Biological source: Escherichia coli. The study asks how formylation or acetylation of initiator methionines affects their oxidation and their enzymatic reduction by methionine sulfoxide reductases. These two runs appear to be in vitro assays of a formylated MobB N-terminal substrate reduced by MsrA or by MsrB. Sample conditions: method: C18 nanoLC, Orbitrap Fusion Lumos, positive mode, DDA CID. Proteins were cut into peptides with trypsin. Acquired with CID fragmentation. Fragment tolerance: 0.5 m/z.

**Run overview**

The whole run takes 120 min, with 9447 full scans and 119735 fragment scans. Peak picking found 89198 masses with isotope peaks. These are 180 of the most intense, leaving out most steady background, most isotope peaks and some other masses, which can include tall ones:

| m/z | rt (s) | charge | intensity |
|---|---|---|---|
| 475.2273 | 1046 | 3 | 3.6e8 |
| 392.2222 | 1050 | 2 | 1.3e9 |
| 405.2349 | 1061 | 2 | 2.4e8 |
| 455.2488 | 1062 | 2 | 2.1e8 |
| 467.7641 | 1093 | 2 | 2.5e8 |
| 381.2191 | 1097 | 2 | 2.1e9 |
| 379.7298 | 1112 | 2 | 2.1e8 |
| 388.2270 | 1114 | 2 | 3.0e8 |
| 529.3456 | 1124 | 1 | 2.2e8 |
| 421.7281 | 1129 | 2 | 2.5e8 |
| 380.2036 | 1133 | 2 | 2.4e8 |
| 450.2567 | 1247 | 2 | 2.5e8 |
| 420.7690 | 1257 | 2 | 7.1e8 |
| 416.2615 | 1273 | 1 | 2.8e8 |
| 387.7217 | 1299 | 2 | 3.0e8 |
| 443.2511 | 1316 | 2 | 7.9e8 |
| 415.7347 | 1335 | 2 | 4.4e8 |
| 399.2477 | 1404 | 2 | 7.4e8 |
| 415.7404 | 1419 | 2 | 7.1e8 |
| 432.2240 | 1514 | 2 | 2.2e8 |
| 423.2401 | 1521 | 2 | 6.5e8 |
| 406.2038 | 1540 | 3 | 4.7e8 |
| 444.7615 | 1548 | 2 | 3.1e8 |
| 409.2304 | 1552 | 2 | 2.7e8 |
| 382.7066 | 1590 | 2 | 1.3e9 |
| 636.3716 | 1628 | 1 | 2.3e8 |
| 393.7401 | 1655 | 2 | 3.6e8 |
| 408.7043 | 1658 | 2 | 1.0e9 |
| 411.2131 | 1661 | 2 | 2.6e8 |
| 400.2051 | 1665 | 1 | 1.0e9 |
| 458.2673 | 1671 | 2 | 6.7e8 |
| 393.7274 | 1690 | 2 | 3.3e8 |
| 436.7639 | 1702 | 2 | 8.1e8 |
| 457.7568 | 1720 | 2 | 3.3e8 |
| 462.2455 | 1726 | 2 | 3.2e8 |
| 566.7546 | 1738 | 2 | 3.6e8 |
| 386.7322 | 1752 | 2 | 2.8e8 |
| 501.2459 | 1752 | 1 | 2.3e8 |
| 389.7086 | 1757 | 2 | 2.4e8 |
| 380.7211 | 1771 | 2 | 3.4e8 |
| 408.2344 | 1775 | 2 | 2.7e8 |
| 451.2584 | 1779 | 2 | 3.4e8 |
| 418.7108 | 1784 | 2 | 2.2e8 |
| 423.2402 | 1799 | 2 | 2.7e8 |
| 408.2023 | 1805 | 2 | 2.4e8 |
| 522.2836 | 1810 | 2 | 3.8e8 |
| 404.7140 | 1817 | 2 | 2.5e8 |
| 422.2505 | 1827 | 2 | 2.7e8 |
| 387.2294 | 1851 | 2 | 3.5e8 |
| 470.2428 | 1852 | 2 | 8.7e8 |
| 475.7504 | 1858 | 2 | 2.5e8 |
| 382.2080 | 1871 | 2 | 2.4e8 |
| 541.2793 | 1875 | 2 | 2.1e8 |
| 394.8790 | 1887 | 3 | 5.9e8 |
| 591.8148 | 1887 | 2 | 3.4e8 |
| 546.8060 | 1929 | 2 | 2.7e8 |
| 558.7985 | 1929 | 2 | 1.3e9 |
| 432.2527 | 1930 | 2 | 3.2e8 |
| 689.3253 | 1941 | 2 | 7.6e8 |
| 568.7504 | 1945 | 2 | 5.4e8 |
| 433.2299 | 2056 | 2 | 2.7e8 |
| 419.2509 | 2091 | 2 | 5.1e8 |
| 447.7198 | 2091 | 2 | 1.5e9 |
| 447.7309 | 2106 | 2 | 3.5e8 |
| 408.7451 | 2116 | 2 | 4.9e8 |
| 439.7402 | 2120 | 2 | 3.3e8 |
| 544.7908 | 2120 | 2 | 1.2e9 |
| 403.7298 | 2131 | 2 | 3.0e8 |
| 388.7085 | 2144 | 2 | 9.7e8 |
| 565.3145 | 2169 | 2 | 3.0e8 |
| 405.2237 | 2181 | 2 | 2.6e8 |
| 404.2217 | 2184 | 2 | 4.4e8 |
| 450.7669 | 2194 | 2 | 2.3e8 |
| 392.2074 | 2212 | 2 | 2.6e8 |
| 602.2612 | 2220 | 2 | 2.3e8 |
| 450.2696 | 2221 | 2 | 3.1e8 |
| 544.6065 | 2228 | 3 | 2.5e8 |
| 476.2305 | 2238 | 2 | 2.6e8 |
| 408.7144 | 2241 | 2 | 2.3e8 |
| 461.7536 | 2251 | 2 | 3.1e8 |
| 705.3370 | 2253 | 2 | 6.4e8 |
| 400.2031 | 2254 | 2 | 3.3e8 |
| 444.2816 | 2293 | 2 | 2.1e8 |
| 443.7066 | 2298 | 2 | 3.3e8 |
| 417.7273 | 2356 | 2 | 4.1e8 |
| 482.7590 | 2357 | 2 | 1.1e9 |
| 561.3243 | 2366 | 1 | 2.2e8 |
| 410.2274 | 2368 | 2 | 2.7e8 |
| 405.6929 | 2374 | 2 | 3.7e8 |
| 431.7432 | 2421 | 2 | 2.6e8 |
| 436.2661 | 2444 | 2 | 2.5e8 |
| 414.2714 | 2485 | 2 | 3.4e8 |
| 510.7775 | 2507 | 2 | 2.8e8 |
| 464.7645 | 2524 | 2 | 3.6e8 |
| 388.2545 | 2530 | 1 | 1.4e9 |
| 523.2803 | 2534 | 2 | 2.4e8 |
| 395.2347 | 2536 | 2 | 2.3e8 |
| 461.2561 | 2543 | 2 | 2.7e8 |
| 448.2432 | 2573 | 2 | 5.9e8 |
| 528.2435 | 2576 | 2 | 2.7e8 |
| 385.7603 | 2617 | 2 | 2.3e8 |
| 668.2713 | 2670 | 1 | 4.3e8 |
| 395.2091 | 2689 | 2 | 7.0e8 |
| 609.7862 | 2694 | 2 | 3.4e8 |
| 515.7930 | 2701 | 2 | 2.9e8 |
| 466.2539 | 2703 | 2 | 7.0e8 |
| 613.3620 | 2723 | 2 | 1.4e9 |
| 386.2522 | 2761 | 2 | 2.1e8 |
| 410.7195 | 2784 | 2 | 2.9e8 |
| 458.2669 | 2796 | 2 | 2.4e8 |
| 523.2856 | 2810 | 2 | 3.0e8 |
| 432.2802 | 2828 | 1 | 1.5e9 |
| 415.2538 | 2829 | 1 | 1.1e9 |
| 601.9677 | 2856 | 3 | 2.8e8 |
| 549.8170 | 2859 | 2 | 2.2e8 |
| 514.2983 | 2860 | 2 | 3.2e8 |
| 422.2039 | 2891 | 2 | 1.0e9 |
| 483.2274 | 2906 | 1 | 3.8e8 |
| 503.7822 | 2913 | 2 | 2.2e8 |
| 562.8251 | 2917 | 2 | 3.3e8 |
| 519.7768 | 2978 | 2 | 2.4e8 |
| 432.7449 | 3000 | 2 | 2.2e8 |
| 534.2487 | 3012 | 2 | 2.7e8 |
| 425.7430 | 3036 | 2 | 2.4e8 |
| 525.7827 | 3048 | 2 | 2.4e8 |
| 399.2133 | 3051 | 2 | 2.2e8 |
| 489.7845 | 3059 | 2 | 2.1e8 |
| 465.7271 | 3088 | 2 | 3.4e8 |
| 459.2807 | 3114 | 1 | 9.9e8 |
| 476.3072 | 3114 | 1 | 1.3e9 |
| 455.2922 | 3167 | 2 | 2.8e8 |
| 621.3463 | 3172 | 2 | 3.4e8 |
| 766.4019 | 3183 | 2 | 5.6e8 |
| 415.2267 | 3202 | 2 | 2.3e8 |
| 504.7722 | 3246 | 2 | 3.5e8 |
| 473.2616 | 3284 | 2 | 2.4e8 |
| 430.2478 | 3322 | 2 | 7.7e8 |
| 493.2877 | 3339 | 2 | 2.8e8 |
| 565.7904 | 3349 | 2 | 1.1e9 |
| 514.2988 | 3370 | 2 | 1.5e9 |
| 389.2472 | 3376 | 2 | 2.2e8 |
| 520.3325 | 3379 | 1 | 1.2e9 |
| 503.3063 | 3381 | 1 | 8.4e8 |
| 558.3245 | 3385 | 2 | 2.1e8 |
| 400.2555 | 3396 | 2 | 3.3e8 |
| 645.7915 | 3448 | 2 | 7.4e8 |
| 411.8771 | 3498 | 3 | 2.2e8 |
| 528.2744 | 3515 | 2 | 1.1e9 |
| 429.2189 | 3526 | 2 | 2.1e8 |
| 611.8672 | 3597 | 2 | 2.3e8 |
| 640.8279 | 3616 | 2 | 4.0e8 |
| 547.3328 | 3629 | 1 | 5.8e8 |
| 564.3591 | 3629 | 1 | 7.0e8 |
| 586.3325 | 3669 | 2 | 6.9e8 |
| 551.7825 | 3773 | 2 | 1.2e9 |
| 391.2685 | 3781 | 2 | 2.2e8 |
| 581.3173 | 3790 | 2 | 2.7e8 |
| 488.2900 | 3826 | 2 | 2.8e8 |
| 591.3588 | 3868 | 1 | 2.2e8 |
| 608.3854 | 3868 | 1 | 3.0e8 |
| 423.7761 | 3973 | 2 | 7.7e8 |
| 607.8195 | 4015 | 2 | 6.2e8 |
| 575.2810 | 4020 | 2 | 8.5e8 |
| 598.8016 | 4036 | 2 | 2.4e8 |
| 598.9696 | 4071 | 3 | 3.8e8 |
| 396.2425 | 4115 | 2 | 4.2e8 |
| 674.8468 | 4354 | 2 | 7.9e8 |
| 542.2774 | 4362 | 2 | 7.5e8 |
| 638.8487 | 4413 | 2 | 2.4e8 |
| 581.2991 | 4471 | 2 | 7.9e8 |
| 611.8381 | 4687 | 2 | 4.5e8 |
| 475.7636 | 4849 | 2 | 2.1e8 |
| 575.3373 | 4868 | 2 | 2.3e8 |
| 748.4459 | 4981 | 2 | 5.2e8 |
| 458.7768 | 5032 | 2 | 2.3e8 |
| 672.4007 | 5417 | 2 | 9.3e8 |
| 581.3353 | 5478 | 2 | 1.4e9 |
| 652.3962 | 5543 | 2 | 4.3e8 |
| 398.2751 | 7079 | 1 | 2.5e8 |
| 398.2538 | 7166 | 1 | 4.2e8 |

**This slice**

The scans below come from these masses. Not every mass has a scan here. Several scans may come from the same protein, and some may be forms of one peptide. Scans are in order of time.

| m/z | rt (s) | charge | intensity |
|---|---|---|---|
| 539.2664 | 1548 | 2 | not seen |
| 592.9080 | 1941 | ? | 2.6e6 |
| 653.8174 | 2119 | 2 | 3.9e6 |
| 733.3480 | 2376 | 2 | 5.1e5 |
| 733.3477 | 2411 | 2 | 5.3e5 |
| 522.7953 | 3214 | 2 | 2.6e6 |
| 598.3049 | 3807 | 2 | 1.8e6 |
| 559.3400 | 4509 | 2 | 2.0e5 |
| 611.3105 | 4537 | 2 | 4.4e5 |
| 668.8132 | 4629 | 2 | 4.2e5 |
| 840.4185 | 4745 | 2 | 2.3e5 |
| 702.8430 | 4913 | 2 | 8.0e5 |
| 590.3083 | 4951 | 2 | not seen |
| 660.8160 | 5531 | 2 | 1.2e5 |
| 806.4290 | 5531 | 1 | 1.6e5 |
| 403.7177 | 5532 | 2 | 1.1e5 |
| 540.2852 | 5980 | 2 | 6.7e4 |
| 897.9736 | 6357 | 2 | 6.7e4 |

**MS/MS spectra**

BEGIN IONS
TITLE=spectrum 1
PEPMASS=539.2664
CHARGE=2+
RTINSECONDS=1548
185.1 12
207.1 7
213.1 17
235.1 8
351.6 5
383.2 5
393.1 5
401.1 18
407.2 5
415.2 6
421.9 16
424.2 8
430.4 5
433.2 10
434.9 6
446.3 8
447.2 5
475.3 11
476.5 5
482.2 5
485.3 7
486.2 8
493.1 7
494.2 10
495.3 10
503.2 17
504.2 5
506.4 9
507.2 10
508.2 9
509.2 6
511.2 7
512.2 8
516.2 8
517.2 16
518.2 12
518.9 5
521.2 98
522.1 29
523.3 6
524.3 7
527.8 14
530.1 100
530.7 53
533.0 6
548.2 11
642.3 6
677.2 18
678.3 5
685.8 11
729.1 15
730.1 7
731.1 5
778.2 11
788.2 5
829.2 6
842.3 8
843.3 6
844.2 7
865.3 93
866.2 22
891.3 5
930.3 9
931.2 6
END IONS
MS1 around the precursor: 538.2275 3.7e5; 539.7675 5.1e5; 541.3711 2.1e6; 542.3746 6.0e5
Annotated peaks:
548.2: y_4
778.2: y_6 +TE
865.3: y_7 +S
433.2: y_7++
213.1: b_2 +VL
512.2: b_5-H2O
185.1: a_2
401.1: y_3 or b_4
677.2: y_5 or b_6
530.1: precursor-H2O++
866.2: y_7 M+1
Peptide matches:
1. VLSTEM(ox)PER - confident
Source protein: Aromatic-amino-acid aminotransferase (tyrB, P04693)

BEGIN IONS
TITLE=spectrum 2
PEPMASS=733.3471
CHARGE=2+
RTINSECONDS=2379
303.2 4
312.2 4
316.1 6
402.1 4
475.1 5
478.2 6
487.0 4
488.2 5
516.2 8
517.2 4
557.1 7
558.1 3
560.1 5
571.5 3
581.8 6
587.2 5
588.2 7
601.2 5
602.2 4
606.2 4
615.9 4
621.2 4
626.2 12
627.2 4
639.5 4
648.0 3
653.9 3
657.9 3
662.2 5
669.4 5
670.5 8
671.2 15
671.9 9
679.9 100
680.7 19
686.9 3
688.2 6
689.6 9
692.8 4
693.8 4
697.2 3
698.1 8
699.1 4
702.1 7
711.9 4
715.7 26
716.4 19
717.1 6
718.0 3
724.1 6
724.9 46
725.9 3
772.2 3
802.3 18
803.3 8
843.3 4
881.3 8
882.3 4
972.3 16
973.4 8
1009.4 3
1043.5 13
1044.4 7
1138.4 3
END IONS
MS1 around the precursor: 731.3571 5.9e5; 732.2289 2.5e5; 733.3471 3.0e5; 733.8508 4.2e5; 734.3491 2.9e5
Annotated peaks:
303.2: y_2 +QR
402.1: y_3 +V
516.2: y_4 +N
587.2: y_5 +A
688.2: y_6 +T
802.3: y_7 +N
972.3: y_9 +GL
1043.5: y_10 +A
671.2: y_6-NH3
517.2: y_4 M+1
803.3: y_7 M+1
973.4: y_9 M+1
1044.4: y_10 M+1
Peptide matches:
1. M(diox)C(cam)VAGLNTANVQR - probable
Source protein: Aromatic-amino-acid aminotransferase (tyrB, P04693)

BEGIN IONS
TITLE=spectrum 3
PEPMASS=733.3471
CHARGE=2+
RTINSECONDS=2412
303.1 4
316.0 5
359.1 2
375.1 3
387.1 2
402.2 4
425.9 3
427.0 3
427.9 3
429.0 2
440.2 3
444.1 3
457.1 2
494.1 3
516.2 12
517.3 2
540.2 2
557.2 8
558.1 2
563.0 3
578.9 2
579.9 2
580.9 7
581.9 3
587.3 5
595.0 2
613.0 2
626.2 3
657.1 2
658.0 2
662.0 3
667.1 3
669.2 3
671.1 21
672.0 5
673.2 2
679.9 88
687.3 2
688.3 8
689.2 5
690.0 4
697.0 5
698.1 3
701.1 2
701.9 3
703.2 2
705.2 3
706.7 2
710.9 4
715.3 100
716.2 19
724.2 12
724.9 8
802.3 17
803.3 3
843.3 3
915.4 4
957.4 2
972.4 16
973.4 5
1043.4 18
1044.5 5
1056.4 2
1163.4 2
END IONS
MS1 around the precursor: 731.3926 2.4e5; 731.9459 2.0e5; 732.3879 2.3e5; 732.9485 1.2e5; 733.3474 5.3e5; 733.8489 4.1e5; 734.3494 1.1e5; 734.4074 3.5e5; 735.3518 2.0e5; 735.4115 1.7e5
Same precursor as scan 2. Shared peaks include scan 2's y_2, y_3, y_4, y_5, y_6, y_7, y_9 and y_10.
Annotated peaks:
303.1: y_2 +QR
402.2: y_3 +V
516.2: y_4 +N
587.3: y_5 +A
688.3: y_6 +T
802.3: y_7 +N
915.4: y_8 +L
972.4: y_9 +G
1043.4: y_10 +A
494.1: b_4
1163.4: b_11
724.2: precursor-H2O++
517.3: y_4 M+1
689.2: y_6 M+1
803.3: y_7 M+1
973.4: y_9 M+1
1044.5: y_10 M+1
Peptide matches:
1. M(diox)C(cam)VAGLNTANVQR - probable
Source protein: Aromatic-amino-acid aminotransferase (tyrB, P04693)

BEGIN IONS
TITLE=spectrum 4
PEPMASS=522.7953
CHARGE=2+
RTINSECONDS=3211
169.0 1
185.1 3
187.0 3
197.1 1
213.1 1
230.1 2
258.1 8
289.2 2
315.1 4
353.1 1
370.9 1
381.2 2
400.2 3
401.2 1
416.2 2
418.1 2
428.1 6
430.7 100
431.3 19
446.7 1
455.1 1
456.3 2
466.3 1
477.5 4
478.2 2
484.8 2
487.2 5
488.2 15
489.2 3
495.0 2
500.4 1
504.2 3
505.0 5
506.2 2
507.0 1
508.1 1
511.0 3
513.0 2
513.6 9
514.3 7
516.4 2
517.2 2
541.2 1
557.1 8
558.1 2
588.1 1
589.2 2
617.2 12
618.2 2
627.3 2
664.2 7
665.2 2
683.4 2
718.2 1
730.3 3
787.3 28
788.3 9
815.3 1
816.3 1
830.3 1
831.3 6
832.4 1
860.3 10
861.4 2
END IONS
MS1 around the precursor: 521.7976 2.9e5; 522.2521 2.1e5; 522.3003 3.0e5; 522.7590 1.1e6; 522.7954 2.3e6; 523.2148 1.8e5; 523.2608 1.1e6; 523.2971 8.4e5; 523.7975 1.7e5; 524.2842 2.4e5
Annotated peaks:
418.1: y_3 +ENR
664.2: y_5 +FV
860.3: y_7 +PV
430.7: y_7++
185.1: b_2 +LA
400.2: y_3-H2O
513.6: precursor-H2O++
665.2: y_5 M+1
861.4: y_7 M+1
Peptide matches:
1. LAPVFVENR - confident
Source protein: UPF0208 membrane protein YfbV (yfbV, P0A8E0)

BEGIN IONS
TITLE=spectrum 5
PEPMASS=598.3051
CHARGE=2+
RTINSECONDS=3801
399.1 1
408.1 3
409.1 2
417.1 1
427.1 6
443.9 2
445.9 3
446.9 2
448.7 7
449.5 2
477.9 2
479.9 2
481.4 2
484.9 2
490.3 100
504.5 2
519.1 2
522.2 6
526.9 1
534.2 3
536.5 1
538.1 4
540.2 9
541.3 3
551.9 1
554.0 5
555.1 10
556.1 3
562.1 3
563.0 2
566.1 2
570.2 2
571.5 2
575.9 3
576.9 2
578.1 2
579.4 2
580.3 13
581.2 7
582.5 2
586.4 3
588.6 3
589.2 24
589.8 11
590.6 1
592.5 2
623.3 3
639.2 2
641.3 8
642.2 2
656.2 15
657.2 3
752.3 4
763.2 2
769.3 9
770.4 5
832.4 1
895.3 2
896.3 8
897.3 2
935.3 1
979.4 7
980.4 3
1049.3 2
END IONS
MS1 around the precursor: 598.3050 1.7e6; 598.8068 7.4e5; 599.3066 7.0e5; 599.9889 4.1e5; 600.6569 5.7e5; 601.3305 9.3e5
Annotated peaks:
408.1: y_3 +M(ox)NK
555.1: y_4 +F
656.2: y_5 +T
769.3: y_6 +L
979.4: y_8 +PI
490.3: y_8++
427.1: b_4
540.2: b_5 +L
641.3: b_6 +T
1049.3: b_9 +FM(ox)N
538.1: y_4-NH3
752.3: y_6-NH3
522.2: b_5-H2O
623.3: b_6-H2O
589.2: precursor-H2O++
541.3: b_5 M+1
556.1: y_4 M+1
642.2: b_6 M+1
657.2: y_5 M+1
980.4: y_8 M+1
Peptide matches:
1. DTPILTFM(ox)NK - confident
Source protein: Peptide chain release factor 3 (prfC, P0A7I6)

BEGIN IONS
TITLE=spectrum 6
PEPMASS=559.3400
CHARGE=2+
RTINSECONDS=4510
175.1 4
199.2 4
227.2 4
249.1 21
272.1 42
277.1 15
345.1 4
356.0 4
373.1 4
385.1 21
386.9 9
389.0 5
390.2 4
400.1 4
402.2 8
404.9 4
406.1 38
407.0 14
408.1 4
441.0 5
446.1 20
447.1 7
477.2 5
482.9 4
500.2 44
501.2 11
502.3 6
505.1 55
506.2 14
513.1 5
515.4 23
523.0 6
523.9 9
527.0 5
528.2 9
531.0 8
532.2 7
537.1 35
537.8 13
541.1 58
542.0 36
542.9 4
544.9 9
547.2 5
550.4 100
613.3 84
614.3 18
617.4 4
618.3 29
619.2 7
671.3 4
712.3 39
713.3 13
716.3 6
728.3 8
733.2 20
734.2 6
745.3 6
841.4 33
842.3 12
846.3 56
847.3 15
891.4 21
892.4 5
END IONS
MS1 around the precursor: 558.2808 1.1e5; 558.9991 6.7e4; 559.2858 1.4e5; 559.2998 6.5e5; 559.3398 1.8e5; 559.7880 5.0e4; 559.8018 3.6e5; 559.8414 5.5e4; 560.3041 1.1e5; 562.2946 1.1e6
Annotated peaks:
175.1: y_1 +R
402.2: y_3 +IN
728.3: y_7
891.4: y_8 +Y
227.2: b_2 +LI
390.2: b_3 +Y
617.4: b_6 +GLG
716.3: b_7 +V
385.1: y_3-NH3
199.2: a_2
550.4: precursor-H2O++
892.4: y_8 M+1
Peptide matches:
1. LIYGLGVINR - confident
Source protein: Mannitol operon repressor (mtlR, P0AF10)

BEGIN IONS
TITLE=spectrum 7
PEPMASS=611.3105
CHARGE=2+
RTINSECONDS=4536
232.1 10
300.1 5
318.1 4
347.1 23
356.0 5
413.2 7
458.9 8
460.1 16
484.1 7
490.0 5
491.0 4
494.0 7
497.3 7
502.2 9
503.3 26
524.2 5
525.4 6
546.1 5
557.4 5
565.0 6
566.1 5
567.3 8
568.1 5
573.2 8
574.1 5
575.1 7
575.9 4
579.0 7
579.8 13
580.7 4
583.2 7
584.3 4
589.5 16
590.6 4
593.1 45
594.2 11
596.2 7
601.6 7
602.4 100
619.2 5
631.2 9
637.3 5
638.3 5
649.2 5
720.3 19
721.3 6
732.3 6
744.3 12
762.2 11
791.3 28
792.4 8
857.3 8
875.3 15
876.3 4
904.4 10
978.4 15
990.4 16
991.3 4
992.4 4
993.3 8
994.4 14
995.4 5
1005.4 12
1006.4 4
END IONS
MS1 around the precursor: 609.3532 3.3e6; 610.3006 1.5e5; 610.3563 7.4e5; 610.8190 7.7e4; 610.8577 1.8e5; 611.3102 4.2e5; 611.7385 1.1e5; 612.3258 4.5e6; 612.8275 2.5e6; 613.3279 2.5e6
Annotated peaks:
232.1: y_2 +GR
347.1: y_3 +D
460.1: y_4 +I
573.2: y_5 +I
720.3: y_6 +M(ox)
791.3: y_7 +A
904.4: y_8 +L
1005.4: y_9 +T
503.3: y_9++
318.1: b_3 +SET
502.2: b_5 +LA
649.2: b_6 +M(ox)
762.2: b_7 +I
875.3: b_8 +I
990.4: b_9 +D
300.1: b_3-H2O
413.2: b_4-H2O
484.1: b_5-H2O
631.2: b_6-H2O
744.3: b_7-H2O
857.3: b_8-H2O
602.4: precursor-H2O++
721.3: y_6 M+1
792.4: y_7 M+1
876.3: b_8 M+1
991.3: b_9 M+1
1006.4: y_9 M+1
Peptide matches:
1. SETLAM(ox)IIDGR - confident
Source protein: Cyclic pyranopterin monophosphate synthase (moaC, P0A740)

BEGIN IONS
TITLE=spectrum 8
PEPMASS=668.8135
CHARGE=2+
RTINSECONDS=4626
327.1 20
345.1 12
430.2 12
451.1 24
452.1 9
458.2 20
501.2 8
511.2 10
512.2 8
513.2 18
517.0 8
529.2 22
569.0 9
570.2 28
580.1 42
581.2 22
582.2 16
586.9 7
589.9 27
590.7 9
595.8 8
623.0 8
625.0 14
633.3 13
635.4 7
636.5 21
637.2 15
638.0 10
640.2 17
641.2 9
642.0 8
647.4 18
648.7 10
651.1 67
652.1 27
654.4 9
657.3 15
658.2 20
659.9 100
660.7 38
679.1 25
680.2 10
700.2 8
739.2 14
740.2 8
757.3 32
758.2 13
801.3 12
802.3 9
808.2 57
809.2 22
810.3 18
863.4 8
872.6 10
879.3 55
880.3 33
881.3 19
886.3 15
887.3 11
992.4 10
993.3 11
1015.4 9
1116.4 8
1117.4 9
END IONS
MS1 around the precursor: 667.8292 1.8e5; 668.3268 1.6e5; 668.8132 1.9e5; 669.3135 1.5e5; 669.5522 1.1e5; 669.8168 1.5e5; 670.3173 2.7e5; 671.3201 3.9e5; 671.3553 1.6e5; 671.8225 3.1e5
Annotated peaks:
451.1: y_3 +EM(ox)R
580.1: y_4 +E
679.1: y_5 +V
808.2: y_6 +E
879.3: y_7 +A
992.4: y_8 +L
589.9: y_9++ +W
633.3: y_10++ +S
345.1: b_3 +ASW
458.2: b_4 +L
529.2: b_5 +A
658.2: b_6 +E
757.3: b_7 +V
886.3: b_8 +E
1015.4: b_9 +E
327.1: b_3-H2O
511.2: b_5-H2O
640.2: b_6-H2O
739.2: b_7-H2O
430.2: a_4
501.2: a_5
659.9: precursor-H2O++
452.1: y_3 M+1
581.2: y_4 M+1
641.2: b_6-H2O M+1
680.2: y_5 M+1
740.2: b_7-H2O M+1
758.2: b_7 M+1
809.2: y_6 M+1
880.3: y_7 M+1
887.3: b_8 M+1
Peptide matches:
1. ASWLAEVEEM(ox)R - confident
Source protein: Aromatic-amino-acid aminotransferase (tyrB, P04693)

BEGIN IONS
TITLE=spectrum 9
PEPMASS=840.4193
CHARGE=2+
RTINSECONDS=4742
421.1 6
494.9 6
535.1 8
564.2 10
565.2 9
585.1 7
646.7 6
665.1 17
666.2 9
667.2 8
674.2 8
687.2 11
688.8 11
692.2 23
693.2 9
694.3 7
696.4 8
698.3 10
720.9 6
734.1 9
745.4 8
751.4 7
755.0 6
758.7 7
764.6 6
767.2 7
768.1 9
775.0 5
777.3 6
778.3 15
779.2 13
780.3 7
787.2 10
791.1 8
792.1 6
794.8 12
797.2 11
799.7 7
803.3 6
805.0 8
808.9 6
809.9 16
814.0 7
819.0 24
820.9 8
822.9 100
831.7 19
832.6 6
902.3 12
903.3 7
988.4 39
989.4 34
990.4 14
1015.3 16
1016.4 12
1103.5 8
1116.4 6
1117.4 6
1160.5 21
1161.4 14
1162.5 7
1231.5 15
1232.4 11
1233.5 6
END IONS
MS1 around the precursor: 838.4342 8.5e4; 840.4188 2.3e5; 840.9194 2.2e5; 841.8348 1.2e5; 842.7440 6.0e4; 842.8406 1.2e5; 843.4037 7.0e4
Annotated peaks:
564.2: y_4
665.1: y_5 +T
778.3: y_6 +L
988.4: y_8 +PI
1103.5: y_9 +D
1160.5: y_10 +G
1231.5: y_11 +A
692.2: b_7
902.3: b_9 +PI
1015.3: b_10 +L
1116.4: b_11 +T
674.2: b_7-H2O
421.1: a_4
666.2: y_5 M+1
693.2: b_7 M+1
903.3: b_9 M+1
1016.4: b_10 M+1
1161.4: y_10 M+1
1232.4: y_11 M+1
Peptide matches:
1. VDAYAGDPILTLM(ox)ER - confident
Source protein: Aromatic-amino-acid aminotransferase (tyrB, P04693)

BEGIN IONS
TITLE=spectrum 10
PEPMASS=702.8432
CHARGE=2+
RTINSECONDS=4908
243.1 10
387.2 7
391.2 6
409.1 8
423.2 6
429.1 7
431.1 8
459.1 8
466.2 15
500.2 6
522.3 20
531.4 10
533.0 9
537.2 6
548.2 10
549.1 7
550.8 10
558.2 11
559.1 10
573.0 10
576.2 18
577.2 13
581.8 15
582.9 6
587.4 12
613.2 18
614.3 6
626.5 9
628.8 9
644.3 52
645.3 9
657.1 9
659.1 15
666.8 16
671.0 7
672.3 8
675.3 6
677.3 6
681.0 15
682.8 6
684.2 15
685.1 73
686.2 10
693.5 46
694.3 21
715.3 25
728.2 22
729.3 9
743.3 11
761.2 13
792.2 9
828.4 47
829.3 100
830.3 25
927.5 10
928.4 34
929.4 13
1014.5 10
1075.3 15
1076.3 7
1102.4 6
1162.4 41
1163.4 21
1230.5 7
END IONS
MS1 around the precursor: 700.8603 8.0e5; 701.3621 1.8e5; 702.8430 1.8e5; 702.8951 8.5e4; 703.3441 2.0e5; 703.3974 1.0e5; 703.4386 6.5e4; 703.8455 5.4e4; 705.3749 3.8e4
Annotated peaks:
466.2: y_3 +YQR
613.2: y_4 +F
728.2: y_5 +D
829.3: y_6 +T
928.4: y_7 +V
1075.3: y_8 +F
1162.4: y_9 +S
581.8: y_9++
243.1: b_2 +LE
576.2: b_5 +SFV
677.3: b_6 +T
792.2: b_7 +D
1102.4: b_9 +FY
1230.5: b_10 +Q
459.1: b_4-H2O
558.2: b_5-H2O
548.2: a_5
693.5: precursor-H2O++
614.3: y_4 M+1
729.3: y_5 M+1
830.3: y_6 M+1
929.4: y_7 M+1
1076.3: y_8 M+1
1163.4: y_9 M+1
Peptide matches:
1. LESFVTDFYQR - confident
Source protein: Queuine tRNA-ribosyltransferase (tgt, P0A849)

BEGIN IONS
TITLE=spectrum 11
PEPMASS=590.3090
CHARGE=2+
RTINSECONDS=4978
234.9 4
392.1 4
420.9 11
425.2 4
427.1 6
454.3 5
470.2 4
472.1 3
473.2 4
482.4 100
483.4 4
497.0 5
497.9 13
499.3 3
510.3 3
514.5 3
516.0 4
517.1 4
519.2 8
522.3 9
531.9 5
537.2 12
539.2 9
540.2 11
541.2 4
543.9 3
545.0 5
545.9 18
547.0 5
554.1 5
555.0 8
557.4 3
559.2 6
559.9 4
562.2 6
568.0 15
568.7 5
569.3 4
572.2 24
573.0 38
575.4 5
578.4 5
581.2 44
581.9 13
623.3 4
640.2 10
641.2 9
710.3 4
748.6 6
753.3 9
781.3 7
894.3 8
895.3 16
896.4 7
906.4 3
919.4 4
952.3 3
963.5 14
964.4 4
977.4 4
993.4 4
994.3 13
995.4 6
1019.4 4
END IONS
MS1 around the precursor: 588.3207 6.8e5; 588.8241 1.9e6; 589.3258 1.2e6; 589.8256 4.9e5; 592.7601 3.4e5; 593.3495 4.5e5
Compared with scan 5, this peptide measures about 15.99 Da lighter. Shared peaks include scan 5's b_4 and b_5. Shifted by that mass: scan 5's y_3 to 392.1, y_4 to 539.2, y_5 to 640.2, y_6 to 753.3, y_8 to 963.5.
Annotated peaks:
392.1: y_3 +MNK
539.2: y_4 +F
640.2: y_5 +T
753.3: y_6 +L
963.5: y_8 +PI
482.4: y_8++
427.1: b_4
540.2: b_5 +L
919.4: b_8 +TFM
581.2: precursor-H2O++
541.2: b_5 M+1
964.4: y_8 M+1
Peptide matches:
1. DTPILTFMNK - confident
Source protein: Peptide chain release factor 3 (prfC, P0A7I6)

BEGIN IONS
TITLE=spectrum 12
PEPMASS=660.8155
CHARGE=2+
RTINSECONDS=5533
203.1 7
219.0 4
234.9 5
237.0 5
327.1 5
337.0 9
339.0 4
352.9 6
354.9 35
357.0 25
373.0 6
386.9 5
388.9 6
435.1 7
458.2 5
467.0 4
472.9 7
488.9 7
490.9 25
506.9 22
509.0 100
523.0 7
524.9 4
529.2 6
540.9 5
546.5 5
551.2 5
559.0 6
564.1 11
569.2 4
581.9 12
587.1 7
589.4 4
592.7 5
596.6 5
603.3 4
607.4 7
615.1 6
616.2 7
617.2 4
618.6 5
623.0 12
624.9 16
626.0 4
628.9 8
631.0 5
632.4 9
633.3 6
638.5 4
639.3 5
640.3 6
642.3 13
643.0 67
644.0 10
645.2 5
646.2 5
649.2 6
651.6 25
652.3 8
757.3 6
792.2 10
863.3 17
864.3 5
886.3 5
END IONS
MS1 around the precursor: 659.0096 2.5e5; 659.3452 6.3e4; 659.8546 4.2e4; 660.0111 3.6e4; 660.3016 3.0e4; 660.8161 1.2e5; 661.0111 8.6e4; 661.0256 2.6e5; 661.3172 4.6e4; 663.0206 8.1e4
Against scan 8, this peptide measures about 16.00 Da lighter. Shared peaks include scan 8's b_4, b_5, b_7 and b_8. Shifted by that mass, divided by the ion's charge: scan 8's y_3 to 435.1, y_4 to 564.1, y_6 to 792.2, y_7 to 863.3, y_9++ to 581.9.
Annotated peaks:
435.1: y_3 +EMR
564.1: y_4 +E
792.2: y_6 +EV
863.3: y_7 +A
581.9: y_9++ +WL
458.2: b_4
529.2: b_5 +A
757.3: b_7 +EV
886.3: b_8 +E
646.2: y_5-NH3
327.1: b_3-H2O
640.3: b_6-H2O
651.6: precursor-H2O++
864.3: y_7 M+1
Peptide matches:
1. ASWLAEVEEMR - confident
Source protein: Aromatic-amino-acid aminotransferase (tyrB, P04693)

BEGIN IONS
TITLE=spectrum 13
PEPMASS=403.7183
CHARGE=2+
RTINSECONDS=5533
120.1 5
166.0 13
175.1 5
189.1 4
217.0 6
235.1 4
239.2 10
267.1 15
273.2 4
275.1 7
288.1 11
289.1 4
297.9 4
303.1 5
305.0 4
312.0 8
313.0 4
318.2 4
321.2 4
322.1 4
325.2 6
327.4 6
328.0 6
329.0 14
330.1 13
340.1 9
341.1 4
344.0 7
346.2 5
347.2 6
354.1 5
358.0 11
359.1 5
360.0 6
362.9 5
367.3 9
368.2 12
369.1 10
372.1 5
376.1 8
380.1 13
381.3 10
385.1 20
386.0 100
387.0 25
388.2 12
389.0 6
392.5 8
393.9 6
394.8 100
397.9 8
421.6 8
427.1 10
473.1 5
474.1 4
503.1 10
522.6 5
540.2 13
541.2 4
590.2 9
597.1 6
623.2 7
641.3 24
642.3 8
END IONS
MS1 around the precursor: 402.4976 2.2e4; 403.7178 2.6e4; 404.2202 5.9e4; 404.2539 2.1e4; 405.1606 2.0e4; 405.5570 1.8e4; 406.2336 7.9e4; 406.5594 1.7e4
Against scan 11, this peptide measures about 373.18 Da lighter. Recurring here: that scan's b_4 and b_5. Shifted by that mass: scan 11's y_4 to 166.0 (y_1 here), y_5 to 267.1 (y_2 here), y_6 to 380.1 (y_3 here), y_8 to 590.2 (y_5 here).
Annotated peaks:
166.0: y_1 +F
267.1: y_2 +T
380.1: y_3 +L
590.2: y_5 +PI
217.0: b_2 +DT
427.1: b_4 +PI
540.2: b_5 +L
641.3: b_6 +T
623.2: b_6-H2O
189.1: a_2
394.8: precursor-H2O++
120.1: imm(F)
541.2: b_5 M+1
642.3: b_6 M+1
Peptide matches:
1. DTPILTF - probable
Source protein: Peptide chain release factor 3 (prfC, P0A7I6)

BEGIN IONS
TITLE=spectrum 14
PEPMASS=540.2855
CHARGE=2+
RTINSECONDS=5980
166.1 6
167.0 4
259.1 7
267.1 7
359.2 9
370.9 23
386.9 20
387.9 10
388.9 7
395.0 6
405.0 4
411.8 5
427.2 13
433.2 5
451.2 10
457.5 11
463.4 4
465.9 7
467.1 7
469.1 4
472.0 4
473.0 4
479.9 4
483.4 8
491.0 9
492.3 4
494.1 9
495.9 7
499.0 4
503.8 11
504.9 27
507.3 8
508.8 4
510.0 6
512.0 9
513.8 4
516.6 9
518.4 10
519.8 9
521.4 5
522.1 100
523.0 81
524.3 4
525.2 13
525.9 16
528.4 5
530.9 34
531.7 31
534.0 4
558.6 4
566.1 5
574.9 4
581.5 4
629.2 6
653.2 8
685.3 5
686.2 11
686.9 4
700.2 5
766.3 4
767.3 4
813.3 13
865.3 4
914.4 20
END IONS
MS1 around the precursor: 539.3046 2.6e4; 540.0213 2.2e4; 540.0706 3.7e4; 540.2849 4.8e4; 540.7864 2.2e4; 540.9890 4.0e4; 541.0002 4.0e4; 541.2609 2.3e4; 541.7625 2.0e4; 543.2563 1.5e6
Annotated peaks:
166.1: y_1 +F
267.1: y_2 +T
451.2: y_4 +AL
566.1: y_5 +D
653.2: y_6 +S
766.3: y_7 +I
865.3: y_8 +V
427.2: b_4
629.2: b_6 +SD
700.2: b_7 +A
813.3: b_8 +L
914.4: b_9 +T
433.2: y_4-H2O
530.9: precursor-H2O++
Peptide matches:
1. DVVISDALTF - confident
Source protein: Peptide chain release factor 3 (prfC, P0A7I6)

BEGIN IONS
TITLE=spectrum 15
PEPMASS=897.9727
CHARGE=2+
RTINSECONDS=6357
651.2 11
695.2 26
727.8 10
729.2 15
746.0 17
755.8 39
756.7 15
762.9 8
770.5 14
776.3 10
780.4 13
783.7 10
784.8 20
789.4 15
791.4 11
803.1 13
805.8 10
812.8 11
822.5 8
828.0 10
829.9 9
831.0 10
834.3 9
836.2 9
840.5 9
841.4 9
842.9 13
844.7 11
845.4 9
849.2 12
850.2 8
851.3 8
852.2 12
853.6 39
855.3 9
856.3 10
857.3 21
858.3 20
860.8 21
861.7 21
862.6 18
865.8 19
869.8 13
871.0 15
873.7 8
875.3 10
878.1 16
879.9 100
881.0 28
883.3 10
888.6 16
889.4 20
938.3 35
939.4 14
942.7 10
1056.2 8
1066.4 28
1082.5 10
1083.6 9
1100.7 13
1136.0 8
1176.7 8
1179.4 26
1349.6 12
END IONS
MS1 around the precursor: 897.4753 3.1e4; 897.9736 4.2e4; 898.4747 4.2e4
Annotated peaks:
695.2: y_5
938.3: y_8 +GSV
1066.4: y_9 +Q
1179.4: y_10 +I
1349.6: y_12 +GI
729.2: b_7
857.3: b_8 +Q
776.3: y_6-H2O
939.4: y_8 M+1
Peptide matches:
1. NALFGIIQGSVYEDLR - confident
Source protein: Queuine tRNA-ribosyltransferase (tgt, P0A849)

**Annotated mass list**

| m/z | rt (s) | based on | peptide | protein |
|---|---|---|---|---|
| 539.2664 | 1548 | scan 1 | VLSTEM(ox)PER | tyrB |
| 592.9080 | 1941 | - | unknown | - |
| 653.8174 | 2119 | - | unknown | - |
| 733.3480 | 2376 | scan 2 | M(diox)C(cam)VAGLNTANVQR | tyrB |
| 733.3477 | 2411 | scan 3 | M(diox)C(cam)VAGLNTANVQR | tyrB |
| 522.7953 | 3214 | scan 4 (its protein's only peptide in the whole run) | LAPVFVENR | yfbV (rests on one peptide) |
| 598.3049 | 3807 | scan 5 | DTPILTFM(ox)NK | prfC |
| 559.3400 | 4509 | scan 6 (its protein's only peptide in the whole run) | LIYGLGVINR | mtlR (rests on one peptide) |
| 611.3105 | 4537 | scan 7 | SETLAM(ox)IIDGR | moaC |
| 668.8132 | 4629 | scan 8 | ASWLAEVEEM(ox)R | tyrB |
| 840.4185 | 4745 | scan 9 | VDAYAGDPILTLM(ox)ER | tyrB |
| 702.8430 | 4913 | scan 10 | LESFVTDFYQR | tgt |
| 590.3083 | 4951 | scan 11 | DTPILTFMNK | prfC |
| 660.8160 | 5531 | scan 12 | ASWLAEVEEMR | tyrB |
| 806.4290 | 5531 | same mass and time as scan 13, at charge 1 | DTPILTF | prfC |
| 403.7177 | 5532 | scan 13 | DTPILTF | prfC |
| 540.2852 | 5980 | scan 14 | DVVISDALTF | prfC |
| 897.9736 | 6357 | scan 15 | NALFGIIQGSVYEDLR | tgt |

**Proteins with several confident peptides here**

- Scans 1, 2, 3, 8, 9 and 12: 4 peptides of Aromatic-amino-acid aminotransferase (tyrB, P04693). These scans cover residues 5-19, 306-316, 329-337 and 376-388 of its 397 residues.
- Scans 5, 11, 13 and 14: 3 peptides of Peptide chain release factor 3 (prfC, P0A7I6). These scans cover residues 134-143 and 339-348 of its 529 residues.
- Scans 10 and 15: 2 peptides of Queuine tRNA-ribosyltransferase (tgt, P0A849). These scans cover residues 180-195 and 354-364 of its 375 residues.